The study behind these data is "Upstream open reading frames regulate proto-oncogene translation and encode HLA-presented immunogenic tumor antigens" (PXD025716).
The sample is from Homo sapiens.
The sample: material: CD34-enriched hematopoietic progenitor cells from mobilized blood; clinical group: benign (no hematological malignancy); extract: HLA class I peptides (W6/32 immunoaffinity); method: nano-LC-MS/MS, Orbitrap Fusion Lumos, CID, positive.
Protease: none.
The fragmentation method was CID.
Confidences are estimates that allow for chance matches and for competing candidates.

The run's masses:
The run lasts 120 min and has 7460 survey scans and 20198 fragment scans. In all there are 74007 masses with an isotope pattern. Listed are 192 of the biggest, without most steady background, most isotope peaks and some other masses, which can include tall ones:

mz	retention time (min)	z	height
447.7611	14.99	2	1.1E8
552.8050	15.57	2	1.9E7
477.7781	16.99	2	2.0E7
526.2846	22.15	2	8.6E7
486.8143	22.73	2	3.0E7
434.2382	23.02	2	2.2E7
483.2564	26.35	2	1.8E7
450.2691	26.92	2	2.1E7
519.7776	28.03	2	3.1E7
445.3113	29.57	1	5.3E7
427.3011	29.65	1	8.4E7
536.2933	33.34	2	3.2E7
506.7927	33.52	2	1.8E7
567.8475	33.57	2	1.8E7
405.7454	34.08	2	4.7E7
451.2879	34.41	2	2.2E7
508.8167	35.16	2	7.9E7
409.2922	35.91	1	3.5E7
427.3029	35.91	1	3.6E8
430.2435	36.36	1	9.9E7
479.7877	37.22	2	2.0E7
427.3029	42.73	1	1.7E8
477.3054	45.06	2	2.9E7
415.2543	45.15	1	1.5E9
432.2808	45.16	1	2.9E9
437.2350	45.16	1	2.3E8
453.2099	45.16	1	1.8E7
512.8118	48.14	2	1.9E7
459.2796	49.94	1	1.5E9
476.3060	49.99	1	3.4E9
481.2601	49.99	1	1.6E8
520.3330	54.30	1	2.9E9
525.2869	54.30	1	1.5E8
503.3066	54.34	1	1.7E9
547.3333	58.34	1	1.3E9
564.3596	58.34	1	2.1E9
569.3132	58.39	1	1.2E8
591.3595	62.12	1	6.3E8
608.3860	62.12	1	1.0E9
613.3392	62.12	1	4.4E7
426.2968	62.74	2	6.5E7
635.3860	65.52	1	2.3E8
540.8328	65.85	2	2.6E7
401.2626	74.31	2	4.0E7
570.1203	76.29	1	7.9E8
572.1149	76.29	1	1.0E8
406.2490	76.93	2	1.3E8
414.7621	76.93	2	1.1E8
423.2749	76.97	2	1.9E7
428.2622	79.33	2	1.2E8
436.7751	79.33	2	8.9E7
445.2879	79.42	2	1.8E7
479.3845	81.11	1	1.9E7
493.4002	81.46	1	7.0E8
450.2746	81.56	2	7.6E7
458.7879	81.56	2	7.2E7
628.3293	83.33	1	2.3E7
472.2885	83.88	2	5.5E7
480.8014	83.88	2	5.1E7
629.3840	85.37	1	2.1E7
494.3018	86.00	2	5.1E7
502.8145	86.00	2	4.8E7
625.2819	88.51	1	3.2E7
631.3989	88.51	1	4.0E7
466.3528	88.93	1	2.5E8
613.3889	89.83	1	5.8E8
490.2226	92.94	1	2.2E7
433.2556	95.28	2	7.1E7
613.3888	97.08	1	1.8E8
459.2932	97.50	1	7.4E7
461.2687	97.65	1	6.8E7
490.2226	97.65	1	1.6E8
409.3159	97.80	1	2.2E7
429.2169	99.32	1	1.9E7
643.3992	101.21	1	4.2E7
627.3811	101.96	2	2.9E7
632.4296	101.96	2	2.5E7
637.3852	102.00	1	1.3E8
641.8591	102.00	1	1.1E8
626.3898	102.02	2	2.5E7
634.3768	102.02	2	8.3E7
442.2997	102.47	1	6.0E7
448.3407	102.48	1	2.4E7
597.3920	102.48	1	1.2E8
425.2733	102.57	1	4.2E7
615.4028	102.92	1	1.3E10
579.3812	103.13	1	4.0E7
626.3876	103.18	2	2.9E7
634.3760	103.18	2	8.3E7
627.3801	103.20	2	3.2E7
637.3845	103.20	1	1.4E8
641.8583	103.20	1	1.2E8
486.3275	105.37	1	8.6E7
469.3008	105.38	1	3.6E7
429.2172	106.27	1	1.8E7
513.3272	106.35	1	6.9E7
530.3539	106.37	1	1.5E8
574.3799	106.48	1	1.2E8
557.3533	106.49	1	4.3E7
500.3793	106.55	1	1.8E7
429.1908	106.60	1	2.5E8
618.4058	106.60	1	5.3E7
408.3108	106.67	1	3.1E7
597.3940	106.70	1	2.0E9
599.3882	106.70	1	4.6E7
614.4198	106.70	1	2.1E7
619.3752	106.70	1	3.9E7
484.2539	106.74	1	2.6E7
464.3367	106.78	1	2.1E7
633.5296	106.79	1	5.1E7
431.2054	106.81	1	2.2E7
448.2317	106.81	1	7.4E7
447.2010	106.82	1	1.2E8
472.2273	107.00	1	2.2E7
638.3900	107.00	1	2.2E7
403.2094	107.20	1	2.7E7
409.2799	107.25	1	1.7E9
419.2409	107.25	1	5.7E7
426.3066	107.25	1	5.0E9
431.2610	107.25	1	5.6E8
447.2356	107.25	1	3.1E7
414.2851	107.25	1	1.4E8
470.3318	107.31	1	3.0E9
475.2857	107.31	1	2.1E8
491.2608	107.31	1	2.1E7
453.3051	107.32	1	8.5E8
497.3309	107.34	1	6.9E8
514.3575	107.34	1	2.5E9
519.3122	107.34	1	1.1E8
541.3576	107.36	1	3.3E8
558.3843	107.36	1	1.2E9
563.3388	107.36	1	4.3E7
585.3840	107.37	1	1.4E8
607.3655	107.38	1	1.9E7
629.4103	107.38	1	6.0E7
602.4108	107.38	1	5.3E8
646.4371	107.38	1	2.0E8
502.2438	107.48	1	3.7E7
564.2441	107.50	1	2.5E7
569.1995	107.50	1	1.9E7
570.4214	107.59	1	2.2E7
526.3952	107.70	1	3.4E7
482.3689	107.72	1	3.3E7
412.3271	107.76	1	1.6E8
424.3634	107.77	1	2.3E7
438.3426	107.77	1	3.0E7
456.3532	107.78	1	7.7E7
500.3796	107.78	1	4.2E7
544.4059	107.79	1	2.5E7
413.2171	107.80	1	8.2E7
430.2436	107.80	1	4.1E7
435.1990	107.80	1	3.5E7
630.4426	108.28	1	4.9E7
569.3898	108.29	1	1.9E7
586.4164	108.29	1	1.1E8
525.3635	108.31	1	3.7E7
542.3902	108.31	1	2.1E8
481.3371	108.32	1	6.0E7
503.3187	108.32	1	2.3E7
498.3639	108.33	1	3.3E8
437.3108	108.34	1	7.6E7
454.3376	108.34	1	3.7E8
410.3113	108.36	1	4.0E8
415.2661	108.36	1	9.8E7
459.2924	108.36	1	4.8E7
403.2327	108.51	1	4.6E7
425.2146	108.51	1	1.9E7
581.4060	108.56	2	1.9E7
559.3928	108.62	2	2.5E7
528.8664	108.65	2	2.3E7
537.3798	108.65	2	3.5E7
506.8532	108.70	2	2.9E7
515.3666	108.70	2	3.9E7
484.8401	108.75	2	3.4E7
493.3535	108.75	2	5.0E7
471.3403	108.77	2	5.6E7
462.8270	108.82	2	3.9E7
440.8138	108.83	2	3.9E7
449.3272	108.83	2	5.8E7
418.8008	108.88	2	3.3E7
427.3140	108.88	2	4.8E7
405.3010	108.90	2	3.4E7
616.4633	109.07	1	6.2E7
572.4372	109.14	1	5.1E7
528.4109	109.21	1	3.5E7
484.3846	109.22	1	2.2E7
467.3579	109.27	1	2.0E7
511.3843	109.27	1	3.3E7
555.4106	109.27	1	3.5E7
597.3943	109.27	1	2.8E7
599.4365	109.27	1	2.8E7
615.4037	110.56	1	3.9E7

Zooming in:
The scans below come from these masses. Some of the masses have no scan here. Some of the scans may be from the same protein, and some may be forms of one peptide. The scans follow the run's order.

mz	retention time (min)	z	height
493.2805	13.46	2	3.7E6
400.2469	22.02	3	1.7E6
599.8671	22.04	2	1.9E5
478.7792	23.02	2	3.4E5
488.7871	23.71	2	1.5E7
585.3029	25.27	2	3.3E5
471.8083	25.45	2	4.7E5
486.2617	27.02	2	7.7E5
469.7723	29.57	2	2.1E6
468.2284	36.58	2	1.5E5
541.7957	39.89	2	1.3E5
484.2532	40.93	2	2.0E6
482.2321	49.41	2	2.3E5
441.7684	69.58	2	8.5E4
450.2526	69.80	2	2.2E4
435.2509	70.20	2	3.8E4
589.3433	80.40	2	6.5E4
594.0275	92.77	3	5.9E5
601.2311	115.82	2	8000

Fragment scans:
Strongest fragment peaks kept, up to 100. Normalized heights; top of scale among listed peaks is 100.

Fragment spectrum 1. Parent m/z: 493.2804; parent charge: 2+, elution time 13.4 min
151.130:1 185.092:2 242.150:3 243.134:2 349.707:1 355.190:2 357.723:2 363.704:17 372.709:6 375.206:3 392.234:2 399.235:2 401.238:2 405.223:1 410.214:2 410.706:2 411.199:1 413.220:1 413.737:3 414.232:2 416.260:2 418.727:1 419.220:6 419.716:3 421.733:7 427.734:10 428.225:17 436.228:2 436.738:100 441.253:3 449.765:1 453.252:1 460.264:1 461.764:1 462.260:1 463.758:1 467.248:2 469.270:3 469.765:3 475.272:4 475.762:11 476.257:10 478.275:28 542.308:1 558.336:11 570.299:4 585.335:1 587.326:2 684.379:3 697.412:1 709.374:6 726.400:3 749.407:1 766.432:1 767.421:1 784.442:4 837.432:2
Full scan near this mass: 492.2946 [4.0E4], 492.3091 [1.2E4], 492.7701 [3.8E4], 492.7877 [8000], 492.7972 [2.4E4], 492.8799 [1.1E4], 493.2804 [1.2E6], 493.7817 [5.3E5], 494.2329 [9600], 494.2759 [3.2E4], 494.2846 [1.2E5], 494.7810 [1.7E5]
Peak assignments: 416.260 y3; 558.336 y5; 357.723 y6++; 401.238 y7++; 449.765 y8++; 185.092 b2; 428.225 b4; 570.299 b6; 726.400 b7; 363.704 b7++; 427.734 b8++; 242.150 y2-H2O; 243.134 y2-NH3; 399.235 y3-NH3; 697.412 y6-NH3; 784.442 y7-NH3; 392.234 y7-H2O++; 441.253 y8-NH3++; 410.214 b4-H2O; 411.199 b4-NH3; 709.374 b7-NH3; 355.190 b7-NH3++; 837.432 b8-NH3; 418.727 b8-H2O++; 419.220 b8-NH3++; 542.308 a6
Peptide: SPSRAARQL
ID confidence: 0.99
Source protein: Engulfment and cell motility protein 2 (ELMO2, Q96JJ3)

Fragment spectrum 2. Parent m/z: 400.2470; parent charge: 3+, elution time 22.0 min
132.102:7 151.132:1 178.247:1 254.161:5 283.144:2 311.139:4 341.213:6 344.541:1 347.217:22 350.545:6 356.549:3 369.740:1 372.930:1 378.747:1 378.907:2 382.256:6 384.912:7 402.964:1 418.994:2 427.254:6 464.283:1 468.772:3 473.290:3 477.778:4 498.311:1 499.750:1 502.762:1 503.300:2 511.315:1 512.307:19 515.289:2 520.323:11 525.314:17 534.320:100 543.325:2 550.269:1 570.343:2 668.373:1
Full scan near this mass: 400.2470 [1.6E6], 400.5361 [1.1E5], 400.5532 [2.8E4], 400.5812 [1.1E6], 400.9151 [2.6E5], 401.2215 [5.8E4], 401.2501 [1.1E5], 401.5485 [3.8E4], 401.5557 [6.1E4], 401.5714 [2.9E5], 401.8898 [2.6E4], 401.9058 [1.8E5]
Peak assignments: 132.102 y1; 473.290 y8++; 254.161 b2; 382.256 b3; 369.740 b6++; 427.254 b7++; 477.778 b8++; 534.320 b9++; 464.283 y8-H2O++; 468.772 b8-H2O++; 525.314 b9-H2O++
Peptide: RPKTVRDTLL
ID confidence: 0.99
Source protein: Interferon regulatory factor 2-binding protein 2 (IRF2BP2, Q7Z5L9)

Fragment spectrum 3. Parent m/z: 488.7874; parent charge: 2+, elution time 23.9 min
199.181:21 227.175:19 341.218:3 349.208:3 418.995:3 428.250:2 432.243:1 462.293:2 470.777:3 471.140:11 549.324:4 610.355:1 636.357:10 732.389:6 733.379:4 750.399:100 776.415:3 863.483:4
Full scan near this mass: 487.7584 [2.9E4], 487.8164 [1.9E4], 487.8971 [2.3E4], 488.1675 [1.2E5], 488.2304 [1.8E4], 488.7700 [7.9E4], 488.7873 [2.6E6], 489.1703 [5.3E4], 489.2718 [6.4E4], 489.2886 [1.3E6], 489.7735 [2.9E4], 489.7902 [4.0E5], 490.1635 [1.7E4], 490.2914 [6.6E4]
Peak assignments: 349.208 y3; 462.293 y4; 549.324 y5; 636.357 y6; 750.399 y7; 863.483 y8; 432.243 y8++; 227.175 b2; 341.218 b3; 428.250 b4; 732.389 y7-H2O; 733.379 y7-NH3; 610.355 b6-H2O; 199.181 a2
Peptide: IINSSITTK
ID confidence: 0.99
Source protein: T-complex protein 1 subunit gamma (CCT3, P49368)

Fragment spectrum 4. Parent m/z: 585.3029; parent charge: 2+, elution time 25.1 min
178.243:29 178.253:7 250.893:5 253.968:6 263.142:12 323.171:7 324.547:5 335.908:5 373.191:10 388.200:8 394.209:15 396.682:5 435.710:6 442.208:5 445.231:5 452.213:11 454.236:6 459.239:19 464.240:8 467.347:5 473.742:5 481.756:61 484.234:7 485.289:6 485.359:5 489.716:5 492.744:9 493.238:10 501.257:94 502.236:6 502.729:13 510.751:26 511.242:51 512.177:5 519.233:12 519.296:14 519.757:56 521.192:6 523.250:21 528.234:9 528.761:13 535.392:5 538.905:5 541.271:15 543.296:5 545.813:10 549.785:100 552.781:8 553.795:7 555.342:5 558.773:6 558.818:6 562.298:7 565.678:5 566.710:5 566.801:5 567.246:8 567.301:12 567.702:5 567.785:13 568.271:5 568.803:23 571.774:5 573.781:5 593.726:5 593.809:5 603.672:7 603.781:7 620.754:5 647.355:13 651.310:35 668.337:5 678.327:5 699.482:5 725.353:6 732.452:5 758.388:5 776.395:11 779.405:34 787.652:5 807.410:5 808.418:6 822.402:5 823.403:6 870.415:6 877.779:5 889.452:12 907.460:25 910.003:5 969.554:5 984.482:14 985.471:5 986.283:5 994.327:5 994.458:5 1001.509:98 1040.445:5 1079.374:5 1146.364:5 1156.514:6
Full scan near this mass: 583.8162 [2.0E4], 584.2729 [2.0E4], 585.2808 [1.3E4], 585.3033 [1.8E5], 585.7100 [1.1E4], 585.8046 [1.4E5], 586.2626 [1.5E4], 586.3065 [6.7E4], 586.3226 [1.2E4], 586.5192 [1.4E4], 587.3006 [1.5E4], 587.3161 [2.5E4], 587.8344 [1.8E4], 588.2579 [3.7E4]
Peak assignments: 263.142 y2; 519.296 y4; 647.355 y5; 776.395 y6; 1001.509 y8; 501.257 y8++; 549.785 y9++; 394.209 b4; 523.250 b5; 651.310 b6; 779.405 b7; 907.460 b8; 454.236 b8++; 519.757 b9++; 373.191 y3-H2O; 758.388 y6-H2O; 984.482 y8-NH3; 492.744 y8-NH3++; 541.271 y9-NH3++; 889.452 b8-H2O; 445.231 b8-H2O++; 510.751 b9-H2O++; 511.242 b9-NH3++; 323.171 int(PPQ); 388.200 int(KQM); 452.213 int(PPQE)
Peptide: APPQEQKQML
ID confidence: 0.99
Source protein: Polyadenylate-binding protein 1 (PABPC1, P11940) (or a close relative)

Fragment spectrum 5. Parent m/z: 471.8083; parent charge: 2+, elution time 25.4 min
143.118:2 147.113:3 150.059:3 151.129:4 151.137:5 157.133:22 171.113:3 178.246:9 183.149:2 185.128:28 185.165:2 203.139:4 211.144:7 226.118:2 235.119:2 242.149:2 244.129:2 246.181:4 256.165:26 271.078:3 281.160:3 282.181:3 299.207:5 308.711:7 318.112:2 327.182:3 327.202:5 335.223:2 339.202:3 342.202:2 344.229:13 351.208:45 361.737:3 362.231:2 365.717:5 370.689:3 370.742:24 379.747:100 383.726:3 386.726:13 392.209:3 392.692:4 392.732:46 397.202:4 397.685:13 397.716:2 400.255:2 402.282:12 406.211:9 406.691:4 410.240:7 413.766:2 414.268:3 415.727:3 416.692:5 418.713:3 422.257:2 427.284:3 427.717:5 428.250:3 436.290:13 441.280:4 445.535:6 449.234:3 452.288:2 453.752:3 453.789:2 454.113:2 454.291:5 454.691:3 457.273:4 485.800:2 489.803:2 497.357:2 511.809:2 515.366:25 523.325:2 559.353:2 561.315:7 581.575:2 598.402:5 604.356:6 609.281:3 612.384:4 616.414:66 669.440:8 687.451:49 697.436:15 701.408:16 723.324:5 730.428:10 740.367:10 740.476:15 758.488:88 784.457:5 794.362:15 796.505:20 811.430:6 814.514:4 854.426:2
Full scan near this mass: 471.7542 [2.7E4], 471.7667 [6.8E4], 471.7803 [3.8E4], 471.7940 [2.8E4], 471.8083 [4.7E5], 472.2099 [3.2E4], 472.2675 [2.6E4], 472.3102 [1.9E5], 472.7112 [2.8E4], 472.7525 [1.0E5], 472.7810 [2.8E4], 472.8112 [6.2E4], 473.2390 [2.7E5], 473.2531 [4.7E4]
Peak assignments: 147.113 y1; 246.181 y2; 402.282 y3; 515.366 y4; 616.414 y5; 308.711 y5++; 687.451 y6; 344.229 y6++; 758.488 y7; 379.747 y7++; 436.290 y8++; 185.128 b2; 256.165 b3; 327.202 b4; 428.250 b5; 697.436 b7; 796.505 b8; 497.357 y4-H2O; 598.402 y5-H2O; 669.440 y6-H2O; 335.223 y6-H2O++; 740.476 y7-H2O; 370.742 y7-H2O++; 427.284 y8-H2O++; 410.240 b5-H2O; 523.325 b6-H2O; 157.133 a2; 299.207 a4; 400.255 a5; 226.118 int(AAT-H2O); 244.129 int(AAT)
Peptide: ALAATLRVK
ID confidence: 0.99
Source protein: Trophinin (TRO, Q12816)

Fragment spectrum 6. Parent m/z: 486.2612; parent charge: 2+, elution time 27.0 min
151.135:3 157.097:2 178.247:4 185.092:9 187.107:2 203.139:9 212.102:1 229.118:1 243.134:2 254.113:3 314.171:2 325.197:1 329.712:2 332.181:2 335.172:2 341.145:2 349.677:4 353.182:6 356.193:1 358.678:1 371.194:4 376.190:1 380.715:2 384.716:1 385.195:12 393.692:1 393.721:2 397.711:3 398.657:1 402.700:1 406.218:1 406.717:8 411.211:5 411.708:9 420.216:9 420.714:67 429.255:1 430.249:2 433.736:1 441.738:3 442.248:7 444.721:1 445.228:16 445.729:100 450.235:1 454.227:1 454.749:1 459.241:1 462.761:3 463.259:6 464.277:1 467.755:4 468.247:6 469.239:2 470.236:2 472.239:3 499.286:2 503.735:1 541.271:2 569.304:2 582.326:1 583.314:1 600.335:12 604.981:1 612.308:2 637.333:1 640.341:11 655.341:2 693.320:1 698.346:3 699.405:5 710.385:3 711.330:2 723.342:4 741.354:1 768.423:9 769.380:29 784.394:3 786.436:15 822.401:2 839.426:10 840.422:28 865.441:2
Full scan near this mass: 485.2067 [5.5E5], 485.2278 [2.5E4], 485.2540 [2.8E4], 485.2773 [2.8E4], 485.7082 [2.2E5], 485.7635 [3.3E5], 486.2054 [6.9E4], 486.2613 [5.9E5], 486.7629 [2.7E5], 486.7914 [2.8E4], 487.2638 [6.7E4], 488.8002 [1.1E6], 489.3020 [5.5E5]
Peak assignments: 203.139 y2; 332.181 y3; 325.197 b3; 541.271 b5; 640.341 b6; 769.380 b7; 385.195 b7++; 840.422 b8; 420.714 b8++; 314.171 y3-H2O; 441.738 y8-H2O++; 376.190 b7-H2O++; 822.401 b8-H2O; 411.708 b8-H2O++; 470.236 int(PRSE); 569.304 int(PRSEV); 698.346 int(PRSEVE)
Peptide: APRSEVEAL
ID confidence: 0.85
Source protein: Rab GTPase-activating protein 1 (RABGAP1, Q9Y3P9)
Likely interfering peptide: SPSVKPNEL (2+), giving 185.092 b2; 371.194 b4; 472.239 y4; 499.286 b5; 600.335 y5; 699.405 y6; 710.385 b7; 786.436 y7; 839.426 b8

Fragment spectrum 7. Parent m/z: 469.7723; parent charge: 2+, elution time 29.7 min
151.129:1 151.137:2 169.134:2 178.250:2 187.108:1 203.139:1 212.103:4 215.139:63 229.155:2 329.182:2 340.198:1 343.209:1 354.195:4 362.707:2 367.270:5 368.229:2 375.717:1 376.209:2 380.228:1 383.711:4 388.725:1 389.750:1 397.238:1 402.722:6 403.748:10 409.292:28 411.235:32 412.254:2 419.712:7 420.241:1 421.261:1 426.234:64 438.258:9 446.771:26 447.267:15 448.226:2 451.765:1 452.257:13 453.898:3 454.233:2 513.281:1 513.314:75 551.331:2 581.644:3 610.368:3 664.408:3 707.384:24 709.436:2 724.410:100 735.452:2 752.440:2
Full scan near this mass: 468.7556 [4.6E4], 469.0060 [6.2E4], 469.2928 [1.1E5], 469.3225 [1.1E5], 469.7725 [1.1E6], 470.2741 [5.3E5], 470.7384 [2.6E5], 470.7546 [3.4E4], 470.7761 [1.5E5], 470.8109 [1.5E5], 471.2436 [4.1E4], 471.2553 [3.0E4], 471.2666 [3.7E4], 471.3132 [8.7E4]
Peak assignments: 215.139 y2; 329.182 y3; 426.234 y4; 752.440 y7; 187.108 b2; 343.209 b3; 513.314 b5; 610.368 b6; 724.410 b7; 362.707 b7++; 411.235 b8++; 707.384 b7-NH3; 354.195 b7-NH3++; 402.722 b8-NH3++; 212.103 int(PN)
Peptide: SVRAVPNPV
ID confidence: 0.95
Source protein: Polyadenylate-binding protein 1 (PABPC1, P11940)

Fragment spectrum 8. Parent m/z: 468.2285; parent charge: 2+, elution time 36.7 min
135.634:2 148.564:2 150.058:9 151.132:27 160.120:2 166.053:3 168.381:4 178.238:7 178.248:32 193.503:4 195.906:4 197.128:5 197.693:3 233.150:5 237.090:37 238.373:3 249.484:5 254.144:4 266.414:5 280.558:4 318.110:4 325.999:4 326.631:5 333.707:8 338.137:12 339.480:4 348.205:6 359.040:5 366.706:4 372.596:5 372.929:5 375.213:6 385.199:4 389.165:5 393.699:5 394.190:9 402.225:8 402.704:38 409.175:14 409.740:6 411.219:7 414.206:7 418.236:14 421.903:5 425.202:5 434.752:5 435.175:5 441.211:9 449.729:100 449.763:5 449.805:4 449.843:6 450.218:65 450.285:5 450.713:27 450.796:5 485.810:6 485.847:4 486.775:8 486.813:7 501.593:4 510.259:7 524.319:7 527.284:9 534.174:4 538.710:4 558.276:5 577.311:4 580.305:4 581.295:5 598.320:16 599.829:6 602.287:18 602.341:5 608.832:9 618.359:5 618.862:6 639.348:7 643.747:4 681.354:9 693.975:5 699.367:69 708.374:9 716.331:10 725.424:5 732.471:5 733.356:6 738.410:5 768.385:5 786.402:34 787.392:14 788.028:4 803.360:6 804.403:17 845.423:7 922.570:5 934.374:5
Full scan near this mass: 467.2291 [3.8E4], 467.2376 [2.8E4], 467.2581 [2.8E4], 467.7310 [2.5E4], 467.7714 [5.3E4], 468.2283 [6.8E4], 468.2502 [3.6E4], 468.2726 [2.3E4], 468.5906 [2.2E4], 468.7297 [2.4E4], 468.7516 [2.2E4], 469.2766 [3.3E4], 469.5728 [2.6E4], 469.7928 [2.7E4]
Peak assignments: 150.058 y1; 237.090 y2; 338.137 y3; 409.175 y4; 527.284 b5; 598.320 b6; 699.367 b7; 786.402 b8; 510.259 b5-NH3; 580.305 b6-H2O; 581.295 b6-NH3; 681.354 b7-H2O; 768.385 b8-H2O
Peptide: QPSTIATSM
ID confidence: 0.99
Source protein: Eukaryotic translation initiation factor 6 (EIF6, P56537)

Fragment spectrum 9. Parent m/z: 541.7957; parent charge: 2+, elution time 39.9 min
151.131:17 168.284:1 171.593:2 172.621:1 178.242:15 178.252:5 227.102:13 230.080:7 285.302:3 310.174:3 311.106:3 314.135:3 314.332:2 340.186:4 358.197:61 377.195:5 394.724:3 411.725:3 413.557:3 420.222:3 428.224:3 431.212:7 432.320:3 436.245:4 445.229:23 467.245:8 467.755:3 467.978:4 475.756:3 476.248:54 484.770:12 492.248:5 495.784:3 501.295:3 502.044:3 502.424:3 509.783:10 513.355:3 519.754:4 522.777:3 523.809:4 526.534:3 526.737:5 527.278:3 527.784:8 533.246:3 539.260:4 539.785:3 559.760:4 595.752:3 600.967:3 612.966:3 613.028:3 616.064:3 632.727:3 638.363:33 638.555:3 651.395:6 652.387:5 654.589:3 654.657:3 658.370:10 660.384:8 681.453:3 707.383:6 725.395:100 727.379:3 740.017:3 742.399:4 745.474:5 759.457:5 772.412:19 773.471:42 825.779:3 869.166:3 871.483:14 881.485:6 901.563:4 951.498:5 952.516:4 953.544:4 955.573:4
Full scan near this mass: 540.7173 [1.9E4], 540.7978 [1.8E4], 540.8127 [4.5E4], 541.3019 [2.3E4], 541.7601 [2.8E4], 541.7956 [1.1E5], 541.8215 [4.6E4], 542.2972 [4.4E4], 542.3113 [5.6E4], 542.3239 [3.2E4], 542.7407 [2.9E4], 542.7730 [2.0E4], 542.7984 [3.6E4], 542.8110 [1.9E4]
Peak assignments: 358.197 y3; 445.229 y4; 742.399 y7; 428.224 b4; 638.363 b6; 725.395 b7; 411.725 b8++; 951.498 b9; 476.248 b9++; 340.186 y3-H2O; 707.383 b7-H2O; 467.245 b9-H2O++; 227.102 int(PE); 314.135 int(SPE)
Peptide: SPRSPISPEL
ID confidence: 0.99
Source protein: KAT8 regulatory NSL complex subunit 1 (KANSL1, Q7Z3B3)

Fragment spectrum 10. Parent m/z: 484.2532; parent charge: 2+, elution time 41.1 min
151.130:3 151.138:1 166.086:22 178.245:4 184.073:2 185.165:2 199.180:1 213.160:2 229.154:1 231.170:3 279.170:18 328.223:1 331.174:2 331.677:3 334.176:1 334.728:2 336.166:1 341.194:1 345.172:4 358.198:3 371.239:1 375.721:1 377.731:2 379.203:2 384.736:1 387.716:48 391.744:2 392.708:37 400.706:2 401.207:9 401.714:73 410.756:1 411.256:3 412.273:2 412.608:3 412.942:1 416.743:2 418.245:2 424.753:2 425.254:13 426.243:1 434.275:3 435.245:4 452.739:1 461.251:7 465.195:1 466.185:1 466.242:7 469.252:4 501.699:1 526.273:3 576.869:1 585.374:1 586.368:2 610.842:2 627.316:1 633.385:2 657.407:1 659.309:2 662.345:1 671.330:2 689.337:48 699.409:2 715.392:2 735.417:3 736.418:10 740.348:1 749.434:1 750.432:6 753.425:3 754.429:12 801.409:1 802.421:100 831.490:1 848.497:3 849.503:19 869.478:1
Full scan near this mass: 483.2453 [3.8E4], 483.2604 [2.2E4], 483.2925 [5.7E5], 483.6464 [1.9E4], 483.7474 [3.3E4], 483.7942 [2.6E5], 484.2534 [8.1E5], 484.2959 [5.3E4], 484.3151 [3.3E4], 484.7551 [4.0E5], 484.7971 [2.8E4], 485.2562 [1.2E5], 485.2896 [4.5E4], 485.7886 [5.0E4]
Peak assignments: 166.086 y1; 279.170 y2; 627.316 y6; 341.194 b3; 469.252 b5; 526.273 b6; 689.337 b7; 345.172 b7++; 802.421 b8; 401.714 b8++; 671.330 b7-H2O; 336.166 b7-H2O++; 392.708 b8-H2O++; 334.176 int(GYL)
Peptide: SPRGAGYLF
ID confidence: 0.99
Source protein: Serine/threonine-protein phosphatase 4 catalytic subunit (PPP4C, P60510)

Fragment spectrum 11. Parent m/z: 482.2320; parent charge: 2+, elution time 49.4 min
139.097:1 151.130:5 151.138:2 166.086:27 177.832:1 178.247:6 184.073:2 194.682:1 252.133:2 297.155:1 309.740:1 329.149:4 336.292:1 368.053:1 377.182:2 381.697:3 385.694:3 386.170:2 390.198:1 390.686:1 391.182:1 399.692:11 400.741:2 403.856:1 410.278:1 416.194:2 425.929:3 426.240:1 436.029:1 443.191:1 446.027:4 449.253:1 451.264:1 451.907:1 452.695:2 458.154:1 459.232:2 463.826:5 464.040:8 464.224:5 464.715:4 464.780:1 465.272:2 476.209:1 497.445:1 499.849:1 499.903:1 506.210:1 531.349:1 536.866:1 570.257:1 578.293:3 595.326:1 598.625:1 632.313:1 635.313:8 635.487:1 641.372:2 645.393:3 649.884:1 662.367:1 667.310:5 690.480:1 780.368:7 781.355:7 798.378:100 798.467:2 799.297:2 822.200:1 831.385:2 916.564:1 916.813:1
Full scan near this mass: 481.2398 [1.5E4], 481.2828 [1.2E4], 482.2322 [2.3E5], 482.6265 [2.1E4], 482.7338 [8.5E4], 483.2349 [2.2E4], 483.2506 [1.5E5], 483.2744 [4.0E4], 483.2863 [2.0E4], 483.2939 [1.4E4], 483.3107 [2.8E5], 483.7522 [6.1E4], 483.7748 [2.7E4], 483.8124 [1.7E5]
Peak assignments: 166.086 y1; 329.149 y2; 386.170 y3; 570.257 y5; 667.310 y6; 297.155 b3; 578.293 b6; 635.313 b7; 798.378 b8; 377.182 b4-NH3; 780.368 b8-H2O; 781.355 b8-NH3
Peptide: QPAPPSGYF
ID confidence: 0.99
Source protein: Polyadenylate-binding protein 1 (PABPC1, P11940)

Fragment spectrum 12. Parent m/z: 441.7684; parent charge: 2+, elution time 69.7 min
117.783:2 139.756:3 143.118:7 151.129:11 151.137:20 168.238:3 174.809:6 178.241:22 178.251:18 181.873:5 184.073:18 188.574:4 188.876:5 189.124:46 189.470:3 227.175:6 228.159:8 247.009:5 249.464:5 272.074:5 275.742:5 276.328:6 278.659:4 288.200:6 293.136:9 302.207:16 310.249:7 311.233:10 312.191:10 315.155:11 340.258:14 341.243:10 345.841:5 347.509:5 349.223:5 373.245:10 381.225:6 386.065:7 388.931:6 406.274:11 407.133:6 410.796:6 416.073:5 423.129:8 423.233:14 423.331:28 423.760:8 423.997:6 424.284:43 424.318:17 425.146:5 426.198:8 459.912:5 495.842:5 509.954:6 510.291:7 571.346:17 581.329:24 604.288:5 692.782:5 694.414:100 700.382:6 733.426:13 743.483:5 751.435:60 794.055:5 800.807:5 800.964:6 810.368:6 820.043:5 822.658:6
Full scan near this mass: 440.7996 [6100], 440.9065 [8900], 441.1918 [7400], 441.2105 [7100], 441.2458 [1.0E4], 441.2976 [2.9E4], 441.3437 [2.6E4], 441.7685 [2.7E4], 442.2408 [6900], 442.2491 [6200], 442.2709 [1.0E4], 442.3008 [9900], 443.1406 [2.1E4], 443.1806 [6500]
Peak assignments: 189.124 y2; 302.207 y3; 373.245 y4; 571.346 y6; 312.191 b3; 510.291 b5; 581.329 b6; 694.414 b7; 751.435 b8; 733.426 b8-H2O
Peptide: TPLPTALGL
ID confidence: 0.95
Source protein: Interferon regulatory factor 2-binding protein 2 (IRF2BP2, Q7Z5L9)

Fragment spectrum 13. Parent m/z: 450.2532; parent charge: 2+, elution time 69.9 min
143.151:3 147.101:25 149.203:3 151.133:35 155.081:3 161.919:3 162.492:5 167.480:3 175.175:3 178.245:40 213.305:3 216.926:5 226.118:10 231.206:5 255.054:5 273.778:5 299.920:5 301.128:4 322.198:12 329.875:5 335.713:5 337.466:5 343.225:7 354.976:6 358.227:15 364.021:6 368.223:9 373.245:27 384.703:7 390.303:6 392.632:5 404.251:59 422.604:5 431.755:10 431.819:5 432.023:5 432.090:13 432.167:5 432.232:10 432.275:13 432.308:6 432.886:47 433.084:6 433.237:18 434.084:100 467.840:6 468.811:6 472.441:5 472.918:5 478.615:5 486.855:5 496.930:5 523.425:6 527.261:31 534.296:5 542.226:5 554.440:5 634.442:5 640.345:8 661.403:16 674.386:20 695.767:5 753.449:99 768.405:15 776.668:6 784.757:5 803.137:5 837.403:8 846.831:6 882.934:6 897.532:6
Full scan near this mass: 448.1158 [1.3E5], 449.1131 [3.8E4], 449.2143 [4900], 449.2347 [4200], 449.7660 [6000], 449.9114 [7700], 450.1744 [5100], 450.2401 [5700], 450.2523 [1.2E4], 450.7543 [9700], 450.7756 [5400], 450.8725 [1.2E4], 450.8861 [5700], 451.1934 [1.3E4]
Peak assignments: 373.245 y3; 674.386 y6; 155.081 b2; 226.118 b3; 527.261 b6; 640.345 b7; 768.405 b8
Peptide: GPAPGFLQL
ID confidence: 0.90
Source protein: Modulator of apoptosis 1 (MOAP1, Q96BY2)

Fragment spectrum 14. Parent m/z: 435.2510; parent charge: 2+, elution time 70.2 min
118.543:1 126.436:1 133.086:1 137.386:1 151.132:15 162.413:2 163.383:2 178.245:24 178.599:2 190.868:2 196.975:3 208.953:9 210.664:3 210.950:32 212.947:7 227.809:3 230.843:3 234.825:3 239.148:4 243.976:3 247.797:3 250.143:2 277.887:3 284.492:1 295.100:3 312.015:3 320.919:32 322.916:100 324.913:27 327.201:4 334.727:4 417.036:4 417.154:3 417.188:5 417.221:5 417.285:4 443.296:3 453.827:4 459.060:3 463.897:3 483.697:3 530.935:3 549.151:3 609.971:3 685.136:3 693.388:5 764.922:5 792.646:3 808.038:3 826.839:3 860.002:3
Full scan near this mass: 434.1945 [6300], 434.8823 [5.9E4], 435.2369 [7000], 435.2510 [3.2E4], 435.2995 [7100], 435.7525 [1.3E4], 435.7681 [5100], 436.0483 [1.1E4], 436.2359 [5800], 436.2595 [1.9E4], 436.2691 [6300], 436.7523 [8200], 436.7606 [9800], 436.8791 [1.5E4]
Peak assignments: no ion series assigned
Peptide: unknown

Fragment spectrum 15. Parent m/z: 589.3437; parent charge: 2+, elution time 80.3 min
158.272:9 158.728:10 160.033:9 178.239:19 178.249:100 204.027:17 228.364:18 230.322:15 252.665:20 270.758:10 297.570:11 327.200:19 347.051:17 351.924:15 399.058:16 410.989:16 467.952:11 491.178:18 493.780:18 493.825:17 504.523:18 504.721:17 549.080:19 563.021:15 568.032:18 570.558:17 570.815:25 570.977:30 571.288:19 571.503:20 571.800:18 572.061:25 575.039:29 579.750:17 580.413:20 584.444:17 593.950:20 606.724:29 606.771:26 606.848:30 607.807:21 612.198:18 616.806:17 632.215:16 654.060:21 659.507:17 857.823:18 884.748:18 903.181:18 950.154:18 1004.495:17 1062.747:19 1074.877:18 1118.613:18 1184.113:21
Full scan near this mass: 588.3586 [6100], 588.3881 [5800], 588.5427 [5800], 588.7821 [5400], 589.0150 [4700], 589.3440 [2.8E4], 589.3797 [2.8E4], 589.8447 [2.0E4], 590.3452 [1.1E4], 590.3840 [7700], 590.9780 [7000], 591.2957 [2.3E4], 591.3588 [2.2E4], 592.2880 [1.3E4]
Peak assignments: no ion series assigned
Peptide: no confident match

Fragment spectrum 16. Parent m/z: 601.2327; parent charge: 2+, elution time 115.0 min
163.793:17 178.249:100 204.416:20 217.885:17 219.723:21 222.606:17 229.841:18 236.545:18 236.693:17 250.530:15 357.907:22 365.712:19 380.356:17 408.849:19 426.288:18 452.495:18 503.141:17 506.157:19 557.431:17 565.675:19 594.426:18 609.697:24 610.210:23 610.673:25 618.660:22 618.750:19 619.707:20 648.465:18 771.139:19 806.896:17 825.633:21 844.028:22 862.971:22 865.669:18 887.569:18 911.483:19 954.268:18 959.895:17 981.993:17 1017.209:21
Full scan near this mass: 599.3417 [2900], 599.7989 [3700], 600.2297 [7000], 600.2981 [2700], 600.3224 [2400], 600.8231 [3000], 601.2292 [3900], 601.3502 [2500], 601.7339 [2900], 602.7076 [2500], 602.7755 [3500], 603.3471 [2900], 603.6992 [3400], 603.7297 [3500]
Peak assignments: no ion series assigned
Peptide: unidentified

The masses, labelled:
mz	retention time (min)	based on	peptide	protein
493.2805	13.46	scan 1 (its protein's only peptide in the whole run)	SPSRAARQL	ELMO2 (rests on one peptide)
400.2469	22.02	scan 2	RPKTVRDTLL	IRF2BP2
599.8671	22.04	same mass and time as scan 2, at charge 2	RPKTVRDTLL	IRF2BP2
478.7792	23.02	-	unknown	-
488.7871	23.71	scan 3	IINSSITTK	CCT3
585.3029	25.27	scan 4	APPQEQKQML	PABPC1 (or a close relative)
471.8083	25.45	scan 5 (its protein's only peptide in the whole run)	ALAATLRVK	TRO (rests on one peptide)
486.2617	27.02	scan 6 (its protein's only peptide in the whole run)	APRSEVEAL	RABGAP1 (rests on one peptide)
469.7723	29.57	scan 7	SVRAVPNPV	PABPC1
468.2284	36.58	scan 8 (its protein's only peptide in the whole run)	QPSTIATSM	EIF6 (rests on one peptide)
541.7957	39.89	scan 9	SPRSPISPEL	KANSL1
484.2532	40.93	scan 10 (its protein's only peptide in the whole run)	SPRGAGYLF	PPP4C (rests on one peptide)
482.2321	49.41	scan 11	QPAPPSGYF	PABPC1
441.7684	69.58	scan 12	TPLPTALGL	IRF2BP2
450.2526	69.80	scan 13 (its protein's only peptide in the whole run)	GPAPGFLQL	MOAP1 (rests on one peptide)
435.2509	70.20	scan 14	unknown	-
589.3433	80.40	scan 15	unknown	-
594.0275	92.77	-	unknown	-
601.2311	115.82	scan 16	unknown	-

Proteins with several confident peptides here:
- Scans 2 and 12: 2 peptides of Interferon regulatory factor 2-binding protein 2 (IRF2BP2, Q7Z5L9). These scans cover residues 197-205 and 301-310 of its 587 residues.
- Scans 4, 7 and 11: 3 peptides of Polyadenylate-binding protein 1 (PABPC1, P11940). These scans cover residues 388-396, 401-409 and 553-562 of its 636 residues. 1 of the peptides could also come from a close relative.